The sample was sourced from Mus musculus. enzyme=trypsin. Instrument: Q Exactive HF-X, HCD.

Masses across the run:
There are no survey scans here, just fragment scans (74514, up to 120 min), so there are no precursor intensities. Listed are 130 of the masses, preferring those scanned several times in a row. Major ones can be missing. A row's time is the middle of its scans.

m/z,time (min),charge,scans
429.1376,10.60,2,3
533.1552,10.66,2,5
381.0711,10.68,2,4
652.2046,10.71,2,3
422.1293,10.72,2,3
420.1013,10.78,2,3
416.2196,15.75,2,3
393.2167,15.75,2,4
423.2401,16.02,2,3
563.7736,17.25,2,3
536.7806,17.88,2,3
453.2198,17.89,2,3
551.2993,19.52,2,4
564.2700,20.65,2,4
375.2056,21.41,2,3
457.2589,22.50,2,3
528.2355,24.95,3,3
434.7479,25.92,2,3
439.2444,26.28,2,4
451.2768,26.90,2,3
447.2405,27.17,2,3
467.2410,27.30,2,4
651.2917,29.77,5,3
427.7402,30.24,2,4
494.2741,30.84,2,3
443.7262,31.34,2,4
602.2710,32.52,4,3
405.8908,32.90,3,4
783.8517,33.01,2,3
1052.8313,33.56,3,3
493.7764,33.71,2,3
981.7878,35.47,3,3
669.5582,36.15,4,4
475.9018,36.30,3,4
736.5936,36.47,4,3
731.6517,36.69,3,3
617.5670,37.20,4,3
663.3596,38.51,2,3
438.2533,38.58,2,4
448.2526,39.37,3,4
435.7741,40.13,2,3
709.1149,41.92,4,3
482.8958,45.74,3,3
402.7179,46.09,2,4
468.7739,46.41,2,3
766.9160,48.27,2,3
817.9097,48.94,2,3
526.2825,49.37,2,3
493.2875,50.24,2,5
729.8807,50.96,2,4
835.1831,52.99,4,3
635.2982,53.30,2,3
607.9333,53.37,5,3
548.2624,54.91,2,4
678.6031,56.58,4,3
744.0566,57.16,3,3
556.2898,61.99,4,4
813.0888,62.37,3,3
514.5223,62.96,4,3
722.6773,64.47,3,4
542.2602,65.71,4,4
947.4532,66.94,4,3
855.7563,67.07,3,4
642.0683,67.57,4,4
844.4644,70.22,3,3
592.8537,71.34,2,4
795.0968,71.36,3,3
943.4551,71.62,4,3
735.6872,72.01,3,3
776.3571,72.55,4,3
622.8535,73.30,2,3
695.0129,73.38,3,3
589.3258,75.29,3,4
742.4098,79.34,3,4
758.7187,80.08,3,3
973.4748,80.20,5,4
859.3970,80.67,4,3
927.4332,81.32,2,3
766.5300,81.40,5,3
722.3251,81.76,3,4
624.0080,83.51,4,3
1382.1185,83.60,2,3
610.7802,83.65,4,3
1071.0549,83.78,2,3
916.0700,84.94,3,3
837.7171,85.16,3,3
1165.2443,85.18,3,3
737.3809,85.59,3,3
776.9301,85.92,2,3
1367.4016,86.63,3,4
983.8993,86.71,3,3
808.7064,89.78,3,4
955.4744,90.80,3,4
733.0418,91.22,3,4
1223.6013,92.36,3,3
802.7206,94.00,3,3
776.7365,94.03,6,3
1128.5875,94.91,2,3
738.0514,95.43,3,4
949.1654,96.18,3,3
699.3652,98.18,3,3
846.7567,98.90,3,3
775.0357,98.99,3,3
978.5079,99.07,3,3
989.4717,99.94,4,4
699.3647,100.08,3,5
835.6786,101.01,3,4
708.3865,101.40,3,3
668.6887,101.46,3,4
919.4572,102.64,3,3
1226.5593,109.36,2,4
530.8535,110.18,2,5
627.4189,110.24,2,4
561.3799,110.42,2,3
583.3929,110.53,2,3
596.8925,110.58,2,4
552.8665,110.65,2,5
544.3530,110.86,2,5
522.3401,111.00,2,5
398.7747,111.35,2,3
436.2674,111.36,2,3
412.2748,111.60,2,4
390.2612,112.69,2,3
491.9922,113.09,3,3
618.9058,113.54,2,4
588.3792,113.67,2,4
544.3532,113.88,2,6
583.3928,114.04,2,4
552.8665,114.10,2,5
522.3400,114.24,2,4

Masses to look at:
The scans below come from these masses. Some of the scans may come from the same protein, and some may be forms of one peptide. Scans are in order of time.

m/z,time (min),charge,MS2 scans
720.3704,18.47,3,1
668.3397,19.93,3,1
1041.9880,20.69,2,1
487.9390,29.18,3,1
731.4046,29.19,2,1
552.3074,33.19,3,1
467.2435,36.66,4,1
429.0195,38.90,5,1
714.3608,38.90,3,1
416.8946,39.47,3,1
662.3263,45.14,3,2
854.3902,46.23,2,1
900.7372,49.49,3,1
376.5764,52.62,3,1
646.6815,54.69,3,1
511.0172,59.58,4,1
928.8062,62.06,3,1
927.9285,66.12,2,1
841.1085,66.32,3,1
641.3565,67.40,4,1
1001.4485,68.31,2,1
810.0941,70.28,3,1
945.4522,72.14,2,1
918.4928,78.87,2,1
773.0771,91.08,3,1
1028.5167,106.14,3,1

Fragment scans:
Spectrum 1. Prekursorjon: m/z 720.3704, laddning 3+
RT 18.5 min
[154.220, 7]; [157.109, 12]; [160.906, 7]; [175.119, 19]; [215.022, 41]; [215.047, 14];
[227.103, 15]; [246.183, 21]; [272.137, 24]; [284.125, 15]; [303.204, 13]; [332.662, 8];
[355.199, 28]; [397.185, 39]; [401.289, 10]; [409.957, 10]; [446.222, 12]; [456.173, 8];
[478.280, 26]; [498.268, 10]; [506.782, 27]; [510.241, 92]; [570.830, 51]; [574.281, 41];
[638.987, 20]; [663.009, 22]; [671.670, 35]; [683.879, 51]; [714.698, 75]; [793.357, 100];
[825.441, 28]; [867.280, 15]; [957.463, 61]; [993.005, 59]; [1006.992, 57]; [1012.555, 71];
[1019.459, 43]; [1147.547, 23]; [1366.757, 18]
Peak identities: y2 +VK 246.183, y3 +G 303.204, y10 1012.555, y10(2+) 506.782, y11(2+) +K 570.830, y13 +PE 1366.757, y13(2+) 683.879, y16(2+) +PGE 825.441, b2 +RD 272.137, b4 +TH 510.241, b6(2+) +PG 332.662, b7 +E 793.357, b7(2+) 397.185, b9 +PE 1019.459, b10 +K 1147.547, b10(2+) 574.281, b18(2+) 957.463, b19(2+) +V 1006.992, y10-NH3(2+) 498.268, y19-H2O(2+) 993.005, p-NH3(3+) 714.698, EP internal 227.103, PGE internal 284.125, PEK internal 355.199
First choice: RDTHPGEPEKPPRSSANGVK
Conf.: 0.90
Protein: Myelin expression factor 2 (Myef2, Q8C854)

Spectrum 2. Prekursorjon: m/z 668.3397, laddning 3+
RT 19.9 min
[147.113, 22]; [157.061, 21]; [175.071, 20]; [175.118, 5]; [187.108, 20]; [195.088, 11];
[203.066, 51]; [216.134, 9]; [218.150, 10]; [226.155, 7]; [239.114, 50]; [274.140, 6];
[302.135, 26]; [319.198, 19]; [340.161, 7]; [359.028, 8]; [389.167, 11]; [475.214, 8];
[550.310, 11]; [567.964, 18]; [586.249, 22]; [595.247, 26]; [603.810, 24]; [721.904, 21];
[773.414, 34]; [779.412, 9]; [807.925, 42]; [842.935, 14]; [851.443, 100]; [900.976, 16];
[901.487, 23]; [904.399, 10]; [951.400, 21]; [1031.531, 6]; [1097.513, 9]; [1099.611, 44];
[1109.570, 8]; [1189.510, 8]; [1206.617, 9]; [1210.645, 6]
Peak identities: y1 +K 147.113, y2 +A 218.150, y3 +T 319.198, y8 773.414, y11 +PTK 1099.611, y11(2+) 550.310, y14(2+) +SKQ 721.904, y15(2+) +D 779.412, y16(2+) +G 807.925, y17(2+) +S 851.443, y17(3+) 567.964, y18(2+) +V 900.976, b2 +SD 203.066, b3 +V 302.135, b4 +S 389.167, b9 904.399, y12-NH3 1210.645, y17-NH3(2+) 842.935, a2 175.071, a3 274.140, VS internal 187.108, SK internal 216.134
First choice: SDVSGDSKQPTKGNSPVTAK
Conf.: 0.99
Protein: p21-activated protein kinase-interacting protein 1 (Pak1ip1, Q9DCE5)

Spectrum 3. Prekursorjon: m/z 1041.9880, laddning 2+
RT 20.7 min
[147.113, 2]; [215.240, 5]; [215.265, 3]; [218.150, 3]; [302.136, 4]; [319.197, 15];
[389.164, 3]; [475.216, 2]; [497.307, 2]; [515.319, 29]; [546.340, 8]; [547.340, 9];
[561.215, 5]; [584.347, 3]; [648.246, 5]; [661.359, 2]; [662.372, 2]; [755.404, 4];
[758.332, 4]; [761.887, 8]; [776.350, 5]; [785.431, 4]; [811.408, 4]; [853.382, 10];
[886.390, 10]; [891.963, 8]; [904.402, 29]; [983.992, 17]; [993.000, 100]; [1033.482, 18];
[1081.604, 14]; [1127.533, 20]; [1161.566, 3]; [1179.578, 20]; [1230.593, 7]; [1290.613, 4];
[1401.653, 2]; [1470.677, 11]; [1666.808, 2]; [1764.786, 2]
Relative to scan 2, the neutral mass is about 79.96 Da heavier. Shared peaks include scan 2's b3, b4, b9, y1, y2 and y3. Shifted by that mass, divided by the ion's charge: scan 2's y8 to 853.382, y11 to 1179.578, y14(2+) to 761.887.
Peak identities: y1 +K 147.113, y2 +A 218.150, y3 +T 319.197, y5 +PV 515.319, y8 +GNS(ph) 853.382, y11 +PTK 1179.578, y14(2+) +SKQ 761.887, b3 +SDV 302.136, b4 +S 389.164, b6 +GD 561.215, b7 +S 648.246, b8 +K 776.350, b9 +Q 904.402, b12 +PTK 1230.593, b14 +GN 1401.653, b17 +S(ph)PV 1764.786, y5-H2O 497.307, y6-H3PO4 584.347, y8-H3PO4 755.404, y11-H3PO4 1081.604, y11-H2O 1161.566, y12-NH3 1290.613, y18-H3PO4(2+) 891.963, b8-H2O 758.332, b9-H2O 886.390, b15-H3PO4 1470.677, b17-H3PO4 1666.808, p-H3PO4(2+) 993.000, p-NH3(2+) 1033.482
First choice: SDVSGDSKQPTKGNS(ph)PVTAK
Conf.: 0.99
Protein: p21-activated protein kinase-interacting protein 1 (Pak1ip1, Q9DCE5)

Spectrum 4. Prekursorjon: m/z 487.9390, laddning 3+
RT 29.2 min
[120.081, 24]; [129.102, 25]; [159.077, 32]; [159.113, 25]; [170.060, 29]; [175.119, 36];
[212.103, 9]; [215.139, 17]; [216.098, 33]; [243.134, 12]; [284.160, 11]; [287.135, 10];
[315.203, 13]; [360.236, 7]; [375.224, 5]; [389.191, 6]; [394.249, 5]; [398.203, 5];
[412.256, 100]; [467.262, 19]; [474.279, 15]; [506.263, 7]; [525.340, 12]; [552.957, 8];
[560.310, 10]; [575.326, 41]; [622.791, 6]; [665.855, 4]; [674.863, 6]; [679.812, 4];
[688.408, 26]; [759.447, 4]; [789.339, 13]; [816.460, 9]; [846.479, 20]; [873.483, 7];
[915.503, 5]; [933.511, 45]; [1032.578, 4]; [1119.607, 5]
Peak identities: y1 +R 175.119, y3 +GK 360.236, y4 +N 474.279, y5 +T 575.326, y6 +I 688.408, y8 +GT 846.479, y9 +S 933.511, y9(2+) 467.262, y10 +V 1032.578, y11 +S 1119.607, y11(2+) 560.310, y14(2+) +GTA 674.863, y9-H2O 915.503, y14-H2O(2+) 665.855
First choice: LGTASVSGTITNGKR
Conf.: 0.99
Protein: p21-activated protein kinase-interacting protein 1 (Pak1ip1, Q9DCE5)

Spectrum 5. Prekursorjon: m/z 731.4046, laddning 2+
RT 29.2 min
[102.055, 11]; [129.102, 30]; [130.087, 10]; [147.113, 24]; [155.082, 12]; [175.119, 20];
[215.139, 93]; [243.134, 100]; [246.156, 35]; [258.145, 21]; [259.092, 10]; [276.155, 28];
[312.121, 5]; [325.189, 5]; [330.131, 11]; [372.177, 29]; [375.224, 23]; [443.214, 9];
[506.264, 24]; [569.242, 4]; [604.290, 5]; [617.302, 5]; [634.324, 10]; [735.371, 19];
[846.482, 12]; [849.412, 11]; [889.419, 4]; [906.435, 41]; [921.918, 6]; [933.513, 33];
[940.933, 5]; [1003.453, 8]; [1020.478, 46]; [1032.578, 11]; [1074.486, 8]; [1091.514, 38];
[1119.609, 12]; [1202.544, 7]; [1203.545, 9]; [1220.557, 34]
The same neutral mass as scan 4, in a different charge state and at about the same time. The peaks in common include scan 4's y1, y8, y9, y10 and y11.
Peak identities: y1 +R 175.119, y8 846.482, y9 +S 933.513, y10 +V 1032.578, y11 +S 1119.609, b4-H2O 325.189
First choice: LGTASVSGTITNGKR
Conf.: 0.90
Protein: p21-activated protein kinase-interacting protein 1 (Pak1ip1, Q9DCE5)

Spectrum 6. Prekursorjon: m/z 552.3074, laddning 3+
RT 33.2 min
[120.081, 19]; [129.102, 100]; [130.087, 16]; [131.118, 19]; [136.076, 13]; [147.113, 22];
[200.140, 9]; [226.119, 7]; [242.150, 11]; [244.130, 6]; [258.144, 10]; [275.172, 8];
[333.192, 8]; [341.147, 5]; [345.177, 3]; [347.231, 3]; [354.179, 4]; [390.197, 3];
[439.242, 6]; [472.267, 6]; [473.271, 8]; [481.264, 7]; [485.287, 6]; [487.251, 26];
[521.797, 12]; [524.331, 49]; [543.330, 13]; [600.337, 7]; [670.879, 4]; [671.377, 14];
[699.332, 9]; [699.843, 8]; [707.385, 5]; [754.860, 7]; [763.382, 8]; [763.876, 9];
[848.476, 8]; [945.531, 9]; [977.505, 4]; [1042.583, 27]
Peak identities: y1 +K 147.113, y2 +W 333.192, y4 +PL 543.330, y7 +PAH 848.476, y8 +P 945.531, y8(2+) 473.271, y9 +P 1042.583, y9(2+) 521.797, y13(2+) 707.385, b2 +LQ 242.150, y1-H2O 129.102, y1-NH3 130.087
First choice: LQGDAKPPPAHPLWK
Conf.: 0.99
Protein: Elongin BC and Polycomb repressive complex 2-associated protein (Epop, Q7TNS8)
Further peaks fit a co-eluting peptide: DKTPLHQKYPSSEVLPDQK [z=4] - b2 244.130, y2 275.172, b3 345.177, y3 390.197, y4 487.251, y5 600.337

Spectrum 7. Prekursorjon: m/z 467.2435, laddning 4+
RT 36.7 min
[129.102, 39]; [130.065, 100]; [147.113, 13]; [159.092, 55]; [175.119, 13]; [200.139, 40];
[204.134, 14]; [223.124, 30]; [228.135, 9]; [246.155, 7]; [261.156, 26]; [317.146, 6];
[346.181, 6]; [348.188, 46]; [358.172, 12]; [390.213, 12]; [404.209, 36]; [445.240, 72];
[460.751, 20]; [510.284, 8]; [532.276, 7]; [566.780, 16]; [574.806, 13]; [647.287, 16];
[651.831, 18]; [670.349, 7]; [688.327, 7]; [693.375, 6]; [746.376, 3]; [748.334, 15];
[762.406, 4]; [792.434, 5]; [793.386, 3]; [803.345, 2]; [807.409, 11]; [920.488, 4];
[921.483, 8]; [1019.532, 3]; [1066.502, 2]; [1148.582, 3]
Peak identities: y1 +K 147.113, y2 +G 204.134, y3 +G 261.156, y4 +S 348.188, y5 +P 445.240, y5(2+) 223.124, y6 +S 532.276, b2 +NI 228.135, b6 670.349, b7 +H 807.409, b7(2+) 404.209, b8 +I 920.488, b8(2+) 460.751, b9(2+) +V 510.284, b10(2+) +E 574.806, y1-H2O 129.102, a2 200.139, imm W 159.092
First choice: NIKENAHIVEWSPSGGK
Conf.: 0.99
Protein: p21-activated protein kinase-interacting protein 1 (Pak1ip1, Q9DCE5)

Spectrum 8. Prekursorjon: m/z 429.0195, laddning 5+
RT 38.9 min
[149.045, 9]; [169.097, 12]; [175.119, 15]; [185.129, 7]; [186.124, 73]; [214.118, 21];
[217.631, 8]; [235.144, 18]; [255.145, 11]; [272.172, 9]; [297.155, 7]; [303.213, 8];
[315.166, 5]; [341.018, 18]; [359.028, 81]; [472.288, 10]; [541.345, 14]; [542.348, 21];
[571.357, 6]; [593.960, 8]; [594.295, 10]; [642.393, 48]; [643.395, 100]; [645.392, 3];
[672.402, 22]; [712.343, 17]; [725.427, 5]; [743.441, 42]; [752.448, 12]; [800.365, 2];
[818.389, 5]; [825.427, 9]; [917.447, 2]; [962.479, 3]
Peak identities: y1 +R 175.119, y2 +K 303.213, y3(2+) +M 217.631, y5 +YD 712.343, y6 +I 825.427, y7 +H 962.479, y15(3+) 593.960, a2 235.144, y15(3+) M+1 594.295
First choice: YVVSGSKDETIHIYDMKR
Conf.: 0.90
Protein: p21-activated protein kinase-interacting protein 1 (Pak1ip1, Q9DCE5)

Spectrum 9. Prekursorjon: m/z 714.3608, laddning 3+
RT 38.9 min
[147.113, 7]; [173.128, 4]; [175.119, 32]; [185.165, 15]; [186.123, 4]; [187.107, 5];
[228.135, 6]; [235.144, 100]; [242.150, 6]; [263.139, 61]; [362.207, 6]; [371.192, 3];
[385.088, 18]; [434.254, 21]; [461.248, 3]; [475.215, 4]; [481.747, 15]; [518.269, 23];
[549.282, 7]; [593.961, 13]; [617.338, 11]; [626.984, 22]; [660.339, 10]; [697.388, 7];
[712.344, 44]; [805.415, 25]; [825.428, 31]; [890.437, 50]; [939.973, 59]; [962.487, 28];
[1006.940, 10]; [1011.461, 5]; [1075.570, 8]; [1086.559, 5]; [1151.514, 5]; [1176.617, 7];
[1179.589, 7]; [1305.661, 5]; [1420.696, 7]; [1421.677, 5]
Same neutral mass as scan 8, in a different charge state and at about the same time. Shared peaks include that scan's y1, y5, y6, y7 and y15(3+).
Peak identities: y1 +R 175.119, y3 +MK 434.254, y4 +D 549.282, y5 +Y 712.344, y6 +I 825.428, y7 +H 962.487, y7(2+) 481.747, y8 +I 1075.570, y9 +T 1176.617, y10 +E 1305.661, y11 +D 1420.696, y15(2+) 890.437, y15(3+) 593.961, y16(2+) +V 939.973, y16(3+) 626.984, b2 +YV 263.139, b3 +V 362.207, b11 1179.589, a2 235.144, VS internal 187.107
First choice: YVVSGSKDETIHIYDMKR
Conf.: 0.99
Protein: p21-activated protein kinase-interacting protein 1 (Pak1ip1, Q9DCE5)

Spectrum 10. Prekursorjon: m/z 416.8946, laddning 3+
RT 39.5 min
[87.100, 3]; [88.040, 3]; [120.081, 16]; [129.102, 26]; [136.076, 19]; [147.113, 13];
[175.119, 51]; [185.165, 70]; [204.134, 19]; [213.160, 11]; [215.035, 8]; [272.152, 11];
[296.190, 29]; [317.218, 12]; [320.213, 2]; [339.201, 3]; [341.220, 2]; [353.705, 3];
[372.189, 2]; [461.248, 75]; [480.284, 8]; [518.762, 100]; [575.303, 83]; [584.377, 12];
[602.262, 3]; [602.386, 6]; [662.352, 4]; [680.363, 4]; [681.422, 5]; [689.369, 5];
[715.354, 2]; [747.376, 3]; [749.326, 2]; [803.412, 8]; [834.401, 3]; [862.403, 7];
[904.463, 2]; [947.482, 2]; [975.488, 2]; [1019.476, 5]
Peak identities: y1 +R 175.119, y4(2+) +RFL 296.190, y5(2+) +D 353.705, y7(2+) +TN 461.248, y8(2+) +D 518.762, y9(2+) +L 575.303, b2 +VL 213.160, y5-NH3 689.369, y6-NH3 803.412, y7-NH3 904.463, a2 185.165, imm D 88.040, imm F 120.081
First choice: VLDTNDRFLR
Conf.: 0.98
Protein: C-1-tetrahydrofolate synthase, cytoplasmic (Mthfd1, Q922D8) (or a close relative)

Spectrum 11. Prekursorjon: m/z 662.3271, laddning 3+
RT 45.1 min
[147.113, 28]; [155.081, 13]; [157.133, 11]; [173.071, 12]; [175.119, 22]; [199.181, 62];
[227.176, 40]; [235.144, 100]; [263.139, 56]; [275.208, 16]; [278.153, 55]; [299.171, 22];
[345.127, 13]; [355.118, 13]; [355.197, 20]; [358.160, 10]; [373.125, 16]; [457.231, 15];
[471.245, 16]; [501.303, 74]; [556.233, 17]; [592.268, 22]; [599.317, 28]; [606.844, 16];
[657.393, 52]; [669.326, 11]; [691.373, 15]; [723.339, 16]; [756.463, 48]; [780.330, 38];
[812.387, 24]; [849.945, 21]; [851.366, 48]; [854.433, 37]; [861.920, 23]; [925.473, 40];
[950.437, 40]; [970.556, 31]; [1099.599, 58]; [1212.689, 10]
Relative to scan 9, this peptide measures about 156.10 Da lighter. Recurring here: that scan's b2. Moved by the same mass, divided by the ion's charge: scan 9's y3 to 278.153 (y2 here), y6 to 669.326 (y5 here), y15(2+) to 812.387 (y14(2+) here), y16(2+) to 861.920 (y15(2+) here).
Peak identities: y1 +K 147.113, y2 +M 278.153, y5 +IYD 669.326, y14(2+) 812.387, y15(2+) +V 861.920, b2 +YV 263.139, a2 235.144
First choice: YVVSGSKDETIHIYDMK
Conf.: 0.90
Protein: p21-activated protein kinase-interacting protein 1 (Pak1ip1, Q9DCE5)
Further peaks fit a co-eluting peptide: ALNVAYTVSTQR [z=2] - y1 175.119, b3 299.171, y6 691.373, y7 854.433, y8 925.473

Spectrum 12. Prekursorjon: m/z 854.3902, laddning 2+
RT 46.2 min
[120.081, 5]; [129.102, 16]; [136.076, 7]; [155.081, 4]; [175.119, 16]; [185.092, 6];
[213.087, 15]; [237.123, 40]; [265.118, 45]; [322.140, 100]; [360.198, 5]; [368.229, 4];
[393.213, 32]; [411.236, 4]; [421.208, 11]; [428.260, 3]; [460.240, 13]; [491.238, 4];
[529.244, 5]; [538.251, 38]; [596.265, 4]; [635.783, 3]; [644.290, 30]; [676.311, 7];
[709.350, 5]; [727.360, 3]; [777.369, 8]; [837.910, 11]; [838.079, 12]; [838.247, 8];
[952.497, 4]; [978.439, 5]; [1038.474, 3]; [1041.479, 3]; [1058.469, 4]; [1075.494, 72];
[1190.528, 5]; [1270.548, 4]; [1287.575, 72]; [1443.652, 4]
Peak identities: y1 +R 175.119, y4 +GGA 360.198, y5 +M 491.238, y8 +TGQ 777.369, y10 +SN 978.439, y11 +P 1075.494, y11(2+) 538.251, y12 +D 1190.528, y13 +P 1287.575, y13(2+) 644.290, y15 +GV 1443.652, b2 +TY 265.118, b3 +G 322.140, b4 +V 421.208, y11-NH3 1058.469, y11-H2O(2+) 529.244, y13-NH3 1270.548, y13-NH3(2+) 635.783, a2 237.123, a4 393.213, PS internal 185.092, PD internal 213.087, imm Y 136.076
First choice: TYGVPDPSNTGQMGGAR
Conf.: 0.99
Protein: Nuclear receptor coactivator 3 (Ncoa3, O09000)

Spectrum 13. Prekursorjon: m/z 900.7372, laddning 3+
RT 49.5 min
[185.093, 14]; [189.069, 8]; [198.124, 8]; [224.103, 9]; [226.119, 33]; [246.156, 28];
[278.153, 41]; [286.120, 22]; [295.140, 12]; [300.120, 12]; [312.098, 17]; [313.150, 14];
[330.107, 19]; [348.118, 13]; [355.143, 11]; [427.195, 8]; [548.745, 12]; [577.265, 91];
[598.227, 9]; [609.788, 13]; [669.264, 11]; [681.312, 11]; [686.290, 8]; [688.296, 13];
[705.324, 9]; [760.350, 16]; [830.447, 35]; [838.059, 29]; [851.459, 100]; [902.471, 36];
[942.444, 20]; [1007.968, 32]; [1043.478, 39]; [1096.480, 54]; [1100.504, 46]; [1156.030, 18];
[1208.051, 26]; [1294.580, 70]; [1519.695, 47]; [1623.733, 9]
Peak identities: y2 +MK 278.153, y5 +PSD 577.265, y6 +Q 705.324, y9 +PMY 1096.480, y9(2+) 548.745, y11 +PT 1294.580, y13 +PQ 1519.695, y13(2+) 760.350, y16(2+) +VQH 942.444, y17(2+) +M 1007.968, y18(2+) +A 1043.478, y19(2+) +N 1100.504, y21(2+) +SQ 1208.051, b2 +MG 189.069, b3 +P 286.120, b7 686.290, y6-NH3 688.296, y20-NH3(2+) 1156.030, b4-H2O 355.143, b6-NH3 598.227, b7-NH3 669.264, PS internal 185.093, PQ-CO internal 198.124, PQ internal 226.119, PSQ-H2O internal 295.140, PSD internal 300.120, PSQ internal 313.150, PSQN internal 427.195
First choice: MGPSQNAMVQHPQPTPMYQPSDMK
Conf.: 0.99
Protein: Nuclear receptor coactivator 3 (Ncoa3, O09000)

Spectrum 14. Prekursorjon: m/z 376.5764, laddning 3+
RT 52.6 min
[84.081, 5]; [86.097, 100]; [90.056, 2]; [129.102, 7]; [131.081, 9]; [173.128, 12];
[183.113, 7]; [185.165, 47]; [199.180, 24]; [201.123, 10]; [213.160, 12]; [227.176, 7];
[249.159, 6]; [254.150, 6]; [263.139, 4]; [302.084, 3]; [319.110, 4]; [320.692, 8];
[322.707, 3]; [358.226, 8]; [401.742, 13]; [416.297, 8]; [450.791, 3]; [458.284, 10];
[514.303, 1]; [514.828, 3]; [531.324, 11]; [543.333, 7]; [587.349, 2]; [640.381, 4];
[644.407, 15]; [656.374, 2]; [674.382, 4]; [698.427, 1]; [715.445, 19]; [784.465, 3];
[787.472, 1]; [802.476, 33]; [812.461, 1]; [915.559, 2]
Peak identities: y3 +RLK 416.297, y4 +D 531.324, y5 +L 644.407, y5(2+) 322.707, y6 +A 715.445, y6(2+) 358.226, y7 +S 802.476, y7(2+) 401.742, y8 +L 915.559, y8(2+) 458.284, y9(2+) +L 514.828, b2 +VL 213.160, y1-H2O 129.102, y7-H2O 784.465, a2 185.165, LS-CO internal 173.128, LS-H2O internal 183.113, LL-CO internal 199.180, LS internal 201.123, LL internal 227.176, imm K-NH3 84.081, imm L/I 86.097
First choice: VLLSALDRLK
Conf.: 0.99
Protein: C-1-tetrahydrofolate synthase, cytoplasmic (Mthfd1, Q922D8)

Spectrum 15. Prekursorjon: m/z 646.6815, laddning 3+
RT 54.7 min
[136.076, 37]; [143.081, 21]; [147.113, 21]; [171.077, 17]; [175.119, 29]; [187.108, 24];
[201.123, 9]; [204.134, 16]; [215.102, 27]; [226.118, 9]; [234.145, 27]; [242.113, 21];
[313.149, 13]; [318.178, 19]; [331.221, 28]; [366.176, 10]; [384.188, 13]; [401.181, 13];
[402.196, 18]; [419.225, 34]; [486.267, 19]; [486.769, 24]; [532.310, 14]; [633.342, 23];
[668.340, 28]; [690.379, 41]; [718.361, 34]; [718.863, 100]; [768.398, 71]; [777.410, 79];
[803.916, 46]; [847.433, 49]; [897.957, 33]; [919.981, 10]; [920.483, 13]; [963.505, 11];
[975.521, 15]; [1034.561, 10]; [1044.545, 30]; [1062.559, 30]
Peak identities: y1 +K 147.113, y2 +G 204.134, y3 +N 318.178, y4 +T 419.225, y5 +I 532.310, y7 +GT 690.379, y8 +S 777.410, y10 +SV 963.505, y18(2+) 919.981, b2 +VD 215.102, b5 +VYR 633.342, b9 975.521, b10 +S 1062.559, y4-NH3 402.196, b10-H2O 1044.545, a2 187.108, a10 1034.561, imm Y 136.076, y18(2+) M+1 920.483
First choice: VDVYRLGTASVSGTITNGK
Conf.: 0.99
Protein: p21-activated protein kinase-interacting protein 1 (Pak1ip1, Q9DCE5)

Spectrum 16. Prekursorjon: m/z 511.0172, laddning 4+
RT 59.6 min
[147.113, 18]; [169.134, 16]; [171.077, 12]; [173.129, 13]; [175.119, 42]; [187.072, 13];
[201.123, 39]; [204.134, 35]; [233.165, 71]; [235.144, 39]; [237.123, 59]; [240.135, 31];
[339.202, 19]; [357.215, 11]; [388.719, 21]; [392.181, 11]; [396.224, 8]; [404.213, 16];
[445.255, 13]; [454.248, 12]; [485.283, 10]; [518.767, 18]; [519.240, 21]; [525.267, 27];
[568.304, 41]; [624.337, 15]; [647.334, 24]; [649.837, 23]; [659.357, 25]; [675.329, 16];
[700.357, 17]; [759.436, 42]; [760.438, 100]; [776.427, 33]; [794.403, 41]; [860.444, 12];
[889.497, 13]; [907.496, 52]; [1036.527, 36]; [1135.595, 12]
Peak identities: y1 +K 147.113, y2 +G 204.134, y4 +AE 404.213, y5 +D 519.240, y6 +K 647.334, y7 +F 794.403, y8 +L 907.496, y8(2+) 454.248, y9 +E 1036.527, y9(2+) 518.767, y10 +V 1135.595, y10(2+) 568.304, y11(2+) +Y 649.837, y12(2+) +T 700.357, b3 +EKV 357.215, b11(2+) 624.337, b2-H2O 240.135, b3-H2O 339.202, b4-H2O 396.224, b5-H2O 525.267, VT-CO internal 173.129, GE internal 187.072, VT internal 201.123, YVE internal 392.181
First choice: EKVGEVTYVELFKDAEGK
Conf.: 0.99
Protein: Myelin expression factor 2 (Myef2, Q8C854)

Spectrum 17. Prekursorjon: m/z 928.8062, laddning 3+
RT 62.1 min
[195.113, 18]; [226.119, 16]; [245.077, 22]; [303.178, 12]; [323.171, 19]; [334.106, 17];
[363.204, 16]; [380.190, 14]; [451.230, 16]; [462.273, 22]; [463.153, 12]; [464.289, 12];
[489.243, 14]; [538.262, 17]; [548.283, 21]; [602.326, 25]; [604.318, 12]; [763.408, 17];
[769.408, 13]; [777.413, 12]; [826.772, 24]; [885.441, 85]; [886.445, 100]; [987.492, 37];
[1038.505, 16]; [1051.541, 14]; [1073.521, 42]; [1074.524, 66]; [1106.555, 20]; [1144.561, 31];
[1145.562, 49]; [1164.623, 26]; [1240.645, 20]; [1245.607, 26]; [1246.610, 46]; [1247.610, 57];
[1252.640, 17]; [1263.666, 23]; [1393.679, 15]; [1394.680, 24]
Peak identities: y4 464.289, y10 1051.541, y11 +L 1164.623, y14(2+) +HHV 769.408, y20(2+) 1106.555, b11 1247.610
First choice: VKDMVSFEVPDHHVLVTASNDGFIK
Conf.: 0.60
Protein: p21-activated protein kinase-interacting protein 1 (Pak1ip1, Q9DCE5), if the peptide is right

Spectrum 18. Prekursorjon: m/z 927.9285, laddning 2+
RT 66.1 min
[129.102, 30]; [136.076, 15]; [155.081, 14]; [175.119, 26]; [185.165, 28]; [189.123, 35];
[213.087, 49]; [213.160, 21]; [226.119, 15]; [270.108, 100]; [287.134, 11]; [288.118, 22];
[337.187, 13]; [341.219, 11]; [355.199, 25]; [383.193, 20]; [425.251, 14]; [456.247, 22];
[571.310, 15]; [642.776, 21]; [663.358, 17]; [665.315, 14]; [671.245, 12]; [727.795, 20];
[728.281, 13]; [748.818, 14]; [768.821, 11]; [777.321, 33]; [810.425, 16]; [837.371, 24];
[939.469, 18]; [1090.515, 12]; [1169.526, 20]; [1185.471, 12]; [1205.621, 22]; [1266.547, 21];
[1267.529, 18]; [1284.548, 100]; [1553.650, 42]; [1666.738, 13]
Peak identities: y2 +LG 189.123, y6 571.310, b2 +VL 213.160, b3 +Q 341.219, b6 +QGH 663.358, b7 +F 810.425, b8 +E 939.469, b10 +DD 1169.526, b11 +D 1284.548, b11(2+) 642.776, b13(2+) +PD 748.818, b14 +G 1553.650, b14(2+) 777.321, b15 +L 1666.738, y5-H2O 456.247, b11-H2O 1266.547, b11-NH3 1267.529, b14-NH3(2+) 768.821, a2 185.165, DP internal 213.087, PDG internal 270.108, PDGL internal 383.193
First choice: VLQQGHFEDDDPDGLLG
Conf.: 0.99
Protein: Sterile alpha motif domain-containing protein 1 (Samd1, D3YXK1)

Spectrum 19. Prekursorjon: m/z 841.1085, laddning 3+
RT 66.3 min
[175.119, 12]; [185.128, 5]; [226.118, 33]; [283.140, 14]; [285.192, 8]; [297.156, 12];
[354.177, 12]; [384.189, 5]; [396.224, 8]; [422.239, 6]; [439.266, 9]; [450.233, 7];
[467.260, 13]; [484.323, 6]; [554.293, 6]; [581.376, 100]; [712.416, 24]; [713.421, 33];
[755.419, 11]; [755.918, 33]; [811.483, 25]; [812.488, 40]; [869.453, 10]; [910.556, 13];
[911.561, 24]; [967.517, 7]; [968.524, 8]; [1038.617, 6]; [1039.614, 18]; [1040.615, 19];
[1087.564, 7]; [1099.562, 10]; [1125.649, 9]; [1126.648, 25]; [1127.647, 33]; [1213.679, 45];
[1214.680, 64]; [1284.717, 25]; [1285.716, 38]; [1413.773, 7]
Peak identities: -
First choice: no confident match
A peptide near this m/z would explain some peaks: LGPQASSQVVMPPLVR [z=2] - y1 175.119, b4 396.224, b5 467.260, y4 484.323, b6 554.293, y5 581.376, y6 712.416, y7 811.483, y8 910.556, b10 967.517, y9 1038.617, y10 1125.649

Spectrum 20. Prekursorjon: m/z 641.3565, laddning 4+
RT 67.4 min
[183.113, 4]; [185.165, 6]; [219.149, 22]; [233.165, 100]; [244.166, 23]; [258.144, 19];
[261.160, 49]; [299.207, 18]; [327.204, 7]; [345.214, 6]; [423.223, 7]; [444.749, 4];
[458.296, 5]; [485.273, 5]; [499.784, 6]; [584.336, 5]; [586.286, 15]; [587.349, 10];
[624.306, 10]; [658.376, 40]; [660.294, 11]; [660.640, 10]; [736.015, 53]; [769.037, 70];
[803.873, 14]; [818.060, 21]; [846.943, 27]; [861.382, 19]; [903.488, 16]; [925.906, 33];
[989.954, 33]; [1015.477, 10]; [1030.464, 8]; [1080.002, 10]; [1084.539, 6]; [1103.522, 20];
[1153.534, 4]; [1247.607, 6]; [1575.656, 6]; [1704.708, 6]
Peak identities: y2 +PK 244.166, y3 +T 345.214, y4 +I 458.296, y6 +AE 658.376, b15(2+) 846.943, b16(2+) +L 903.488, y3-H2O 327.204
First choice: EVIKEKGLEHVTVDDLVAEITPK
Conf.: 0.90
Protein: Transcription and mRNA export factor ENY2 (Eny2, Q9JIX0)
Further peaks fit a co-eluting peptide: IFVGGIKEDTEEYNLRDYFEK [z=4] - b2 261.160, y3 423.223, y4 586.286, y8 1084.539, y9 1247.607

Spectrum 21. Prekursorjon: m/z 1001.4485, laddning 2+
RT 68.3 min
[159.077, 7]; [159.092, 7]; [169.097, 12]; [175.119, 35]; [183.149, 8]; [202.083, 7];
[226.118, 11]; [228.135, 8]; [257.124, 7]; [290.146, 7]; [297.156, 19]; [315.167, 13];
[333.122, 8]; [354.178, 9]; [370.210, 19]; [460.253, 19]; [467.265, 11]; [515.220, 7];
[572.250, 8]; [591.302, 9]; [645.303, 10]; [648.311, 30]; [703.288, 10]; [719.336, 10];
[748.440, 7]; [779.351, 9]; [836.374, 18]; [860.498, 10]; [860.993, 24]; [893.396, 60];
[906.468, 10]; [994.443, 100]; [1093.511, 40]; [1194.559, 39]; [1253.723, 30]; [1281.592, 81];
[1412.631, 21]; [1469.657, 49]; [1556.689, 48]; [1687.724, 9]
Peak identities: y1 +R 175.119, y2 +D 290.146, y4 +GL 460.253, y6 +GM 648.311, y7 +M 779.351, y8 +G 836.374, y9 +G 893.396, y10 +T 994.443, y11 +V 1093.511, y12 +T 1194.559, y13 +S 1281.592, y14 +M 1412.631, y15 +G 1469.657, y16 +S 1556.689, y17 +M 1687.724, b3 +LGG 228.135, b4 +S 315.167, b4-H2O 297.156, b7-H2O 572.250, b8-H2O 703.288, TG internal 159.077, GGS internal 202.083, GGSM internal 333.122
First choice: LGGSMSGMSTVTGGMGMGLDR
Conf.: 0.99
Protein: a variant or close relative of Myelin expression factor 2 (Myef2, Q8C854)

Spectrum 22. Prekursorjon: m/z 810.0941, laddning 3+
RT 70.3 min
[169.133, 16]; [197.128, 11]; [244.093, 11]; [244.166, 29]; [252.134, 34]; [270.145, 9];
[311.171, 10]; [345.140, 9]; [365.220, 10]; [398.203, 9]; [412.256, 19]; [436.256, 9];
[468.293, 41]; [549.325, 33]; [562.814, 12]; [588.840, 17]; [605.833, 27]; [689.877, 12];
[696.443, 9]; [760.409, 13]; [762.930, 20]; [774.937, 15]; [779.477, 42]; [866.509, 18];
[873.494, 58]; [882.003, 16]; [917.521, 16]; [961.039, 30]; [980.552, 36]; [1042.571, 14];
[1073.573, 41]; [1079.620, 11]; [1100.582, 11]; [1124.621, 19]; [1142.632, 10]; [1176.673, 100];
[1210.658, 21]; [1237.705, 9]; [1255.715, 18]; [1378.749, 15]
Peak identities: y6 696.443, y15(2+) 774.937, y17(2+) +TL 882.003, y18(2+) +A 917.521, y19(2+) +S 961.039, y20(2+) +Y 1042.571, b4 345.140, y17-NH3(2+) 873.494
First choice: TGADYSATLPRPAMGGSVPTLPLR
Conf.: 0.90
Protein: Nuclear receptor coactivator 3 (Ncoa3, O09000)

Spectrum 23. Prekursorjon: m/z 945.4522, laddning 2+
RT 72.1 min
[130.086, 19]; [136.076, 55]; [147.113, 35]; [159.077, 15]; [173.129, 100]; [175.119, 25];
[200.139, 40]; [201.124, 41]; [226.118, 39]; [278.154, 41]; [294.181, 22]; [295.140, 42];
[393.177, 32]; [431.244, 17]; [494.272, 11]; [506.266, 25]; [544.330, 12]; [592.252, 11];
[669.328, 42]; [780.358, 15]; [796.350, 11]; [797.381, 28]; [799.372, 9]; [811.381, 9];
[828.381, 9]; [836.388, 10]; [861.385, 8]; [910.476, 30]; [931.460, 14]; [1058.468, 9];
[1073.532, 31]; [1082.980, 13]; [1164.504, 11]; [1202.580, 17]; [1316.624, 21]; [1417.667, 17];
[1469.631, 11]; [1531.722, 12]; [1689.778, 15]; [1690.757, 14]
Peak identities: y1 +K 147.113, y2 +M 278.154, y3 +D 393.177, y4 +L 506.266, y5 +Y 669.328, y6 +Q 797.381, y7 +L 910.476, y8 +Y 1073.532, y9 +E 1202.580, y10 +N 1316.624, y11 +T 1417.667, y12 +N 1531.722, y14 +GT 1689.778, b2 +TV 201.124, y1-NH3 130.086, y6-NH3 780.358, y14-H2O(2+) 836.388, a2 173.129, GT internal 159.077, imm Y 136.076
First choice: TVGTNTNEYLQYLDMK
Conf.: 0.99
Protein: Little elongation complex subunit 2 (Ice2, Q3UZ18)

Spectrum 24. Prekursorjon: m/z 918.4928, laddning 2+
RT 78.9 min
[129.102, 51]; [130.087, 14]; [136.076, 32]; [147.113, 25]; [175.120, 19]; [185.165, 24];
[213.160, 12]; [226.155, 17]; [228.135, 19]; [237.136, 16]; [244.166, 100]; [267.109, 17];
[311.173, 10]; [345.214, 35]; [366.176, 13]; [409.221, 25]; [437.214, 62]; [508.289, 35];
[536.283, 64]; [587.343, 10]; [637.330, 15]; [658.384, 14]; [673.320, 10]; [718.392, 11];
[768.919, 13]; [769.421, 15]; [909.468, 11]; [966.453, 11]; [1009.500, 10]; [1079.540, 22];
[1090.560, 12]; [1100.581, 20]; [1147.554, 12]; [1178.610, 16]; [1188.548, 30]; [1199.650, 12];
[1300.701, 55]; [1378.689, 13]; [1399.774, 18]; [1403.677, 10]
Against scan 20, this peptide measures about 726.43 Da lighter. Shared peaks include scan 20's y2, y3 and y6.
Peak identities: y1 +K 147.113, y2 +P 244.166, y3 +T 345.214, y5 +EI 587.343, y6 +A 658.384, y10 1100.581, y11 +V 1199.650, y12 +T 1300.701, y13 +V 1399.774, y14(2+) +H 768.919, b4 437.214, b5 +V 536.283, b6 +T 637.330, b9 +VDD 966.453, b10 +L 1079.540, b11 +V 1178.610, b13 +AE 1378.689, y1-H2O 129.102, y1-NH3 130.087, y2-H2O 226.155, b7-H2O 718.392, a4 409.221, a5 508.289, LV-CO internal 185.165, LV internal 213.160, HV internal 237.136, EH internal 267.109, EHV internal 366.176, y14(2+) M+1 769.421
First choice: GLEHVTVDDLVAEITPK
Conf.: 0.99
Protein: Transcription and mRNA export factor ENY2 (Eny2, Q9JIX0)

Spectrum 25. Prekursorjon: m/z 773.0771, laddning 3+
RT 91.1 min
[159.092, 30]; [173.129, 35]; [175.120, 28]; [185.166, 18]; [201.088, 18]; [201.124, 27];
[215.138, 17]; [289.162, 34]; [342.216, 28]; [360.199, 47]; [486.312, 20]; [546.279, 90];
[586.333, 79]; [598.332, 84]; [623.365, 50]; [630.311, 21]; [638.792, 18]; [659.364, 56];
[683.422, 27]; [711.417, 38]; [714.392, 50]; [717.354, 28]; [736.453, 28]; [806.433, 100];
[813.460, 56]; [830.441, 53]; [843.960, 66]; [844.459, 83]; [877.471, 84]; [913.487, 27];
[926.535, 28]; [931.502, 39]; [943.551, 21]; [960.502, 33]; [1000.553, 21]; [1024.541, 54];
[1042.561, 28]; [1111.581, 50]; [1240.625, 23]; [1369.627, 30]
Peak identities: y1 +R 175.120, y4 +LTP 486.312, y5 +H 623.365, y6 +I 736.453, b2 +TV 201.124, b8 960.502, b9(2+) +M 546.279, b11 +YD 1369.627, a2 173.129
First choice: TVFRPPFDMYDVLIHLTPR
Conf.: 0.90
Protein: Nucleolar protein 6 (Nol6, Q8R5K4)

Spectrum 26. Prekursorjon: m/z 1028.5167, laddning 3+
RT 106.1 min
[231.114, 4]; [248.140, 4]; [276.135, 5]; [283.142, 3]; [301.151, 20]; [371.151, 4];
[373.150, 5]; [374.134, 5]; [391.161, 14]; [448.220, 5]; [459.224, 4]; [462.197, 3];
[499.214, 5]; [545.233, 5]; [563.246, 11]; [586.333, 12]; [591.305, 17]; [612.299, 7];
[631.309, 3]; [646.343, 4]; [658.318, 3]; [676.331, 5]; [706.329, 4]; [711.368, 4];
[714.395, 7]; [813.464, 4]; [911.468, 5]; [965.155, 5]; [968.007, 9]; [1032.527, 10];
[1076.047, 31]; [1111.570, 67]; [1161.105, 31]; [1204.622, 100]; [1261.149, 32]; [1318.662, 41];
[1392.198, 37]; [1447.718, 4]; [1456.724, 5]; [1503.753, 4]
Peak identities: y4 591.305, y5 +D 706.329, y10(2+) 612.299, y16(2+) 911.468, y17(2+) +I 968.007, y18(2+) +E 1032.527, y19(2+) +S 1076.047, y20(2+) +A 1111.570, y21(2+) +V 1161.105, y22(2+) +S 1204.622, y23(2+) +I 1261.149, y24(2+) +D 1318.662, y25(2+) +F 1392.198, b3 +TAQ 301.151, b4 +F 448.220, b5 +D 563.246, b6 +I 676.331, y13-NH3 1503.753, y26-NH3(2+) 1447.718, b3-H2O 283.142, b5-H2O 545.233, b6-H2O 658.318, QF-CO internal 248.140, QF internal 276.135, QFD internal 391.161, AQFD internal 462.197
First choice: TAQFDISVASEIMAVLALTSSLEDMRER
Conf.: 0.90
Protein: C-1-tetrahydrofolate synthase, cytoplasmic (Mthfd1, Q922D8)

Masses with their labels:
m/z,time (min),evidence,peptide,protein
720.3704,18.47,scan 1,RDTHPGEPEKPPRSSANGVK,Myef2
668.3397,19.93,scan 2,SDVSGDSKQPTKGNSPVTAK,Pak1ip1
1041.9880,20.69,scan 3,SDVSGDSKQPTKGNS(ph)PVTAK,Pak1ip1
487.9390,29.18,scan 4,LGTASVSGTITNGKR,Pak1ip1
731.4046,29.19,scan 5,LGTASVSGTITNGKR,Pak1ip1
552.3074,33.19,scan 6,LQGDAKPPPAHPLWK,Epop
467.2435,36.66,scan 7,NIKENAHIVEWSPSGGK,Pak1ip1
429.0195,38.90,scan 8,YVVSGSKDETIHIYDMKR,Pak1ip1
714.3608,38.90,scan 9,YVVSGSKDETIHIYDMKR,Pak1ip1
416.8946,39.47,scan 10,VLDTNDRFLR,Mthfd1 (or a close relative)
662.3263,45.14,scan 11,YVVSGSKDETIHIYDMK,Pak1ip1
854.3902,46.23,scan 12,TYGVPDPSNTGQMGGAR,Ncoa3
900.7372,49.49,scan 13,MGPSQNAMVQHPQPTPMYQPSDMK,Ncoa3
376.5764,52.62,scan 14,VLLSALDRLK,Mthfd1
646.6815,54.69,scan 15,VDVYRLGTASVSGTITNGK,Pak1ip1
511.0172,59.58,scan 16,EKVGEVTYVELFKDAEGK,Myef2
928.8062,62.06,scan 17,VKDMVSFEVPDHHVLVTASNDGFIK (uncertain),"Pak1ip1, if the peptide is right"
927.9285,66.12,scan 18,VLQQGHFEDDDPDGLLG,Samd1
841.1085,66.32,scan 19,unassigned,-
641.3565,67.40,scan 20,EVIKEKGLEHVTVDDLVAEITPK,Eny2
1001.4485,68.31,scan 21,LGGSMSGMSTVTGGMGMGLDR,a variant or close relative of Myef2
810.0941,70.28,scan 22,TGADYSATLPRPAMGGSVPTLPLR,Ncoa3
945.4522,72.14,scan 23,TVGTNTNEYLQYLDMK,Ice2
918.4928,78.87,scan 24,GLEHVTVDDLVAEITPK,Eny2
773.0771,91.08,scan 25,TVFRPPFDMYDVLIHLTPR,Nol6
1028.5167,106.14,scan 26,TAQFDISVASEIMAVLALTSSLEDMRER,Mthfd1

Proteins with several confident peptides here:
- Scans 1, 16 and 21: 3 peptides of Myelin expression factor 2 (Myef2, Q8C854) or of its close relatives.
- Scans 2, 3, 4, 5, 7, 8, 9, 11 and 15: 6 peptides of p21-activated protein kinase-interacting protein 1 (Pak1ip1, Q9DCE5). These scans cover residues 54-71, 162-178, 187-206 and 347-366 of its 382 residues. Scan 17 may belong here too.
- Scans 10, 14 and 26: 3 peptides of C-1-tetrahydrofolate synthase, cytoplasmic (Mthfd1, Q922D8). These scans cover residues 355-364, 533-542 and 558-585 of its 935 residues. 1 of the peptides could also come from a close relative.
- Scans 12, 13 and 22: 3 peptides of Nuclear receptor coactivator 3 (Ncoa3, O09000). These scans cover residues 409-425, 930-953 and 1314-1337 of its 1398 residues.
- Scans 20 and 24: 2 peptides of Transcription and mRNA export factor ENY2 (Eny2, Q9JIX0). These scans cover residues 52-74 of its 101 residues.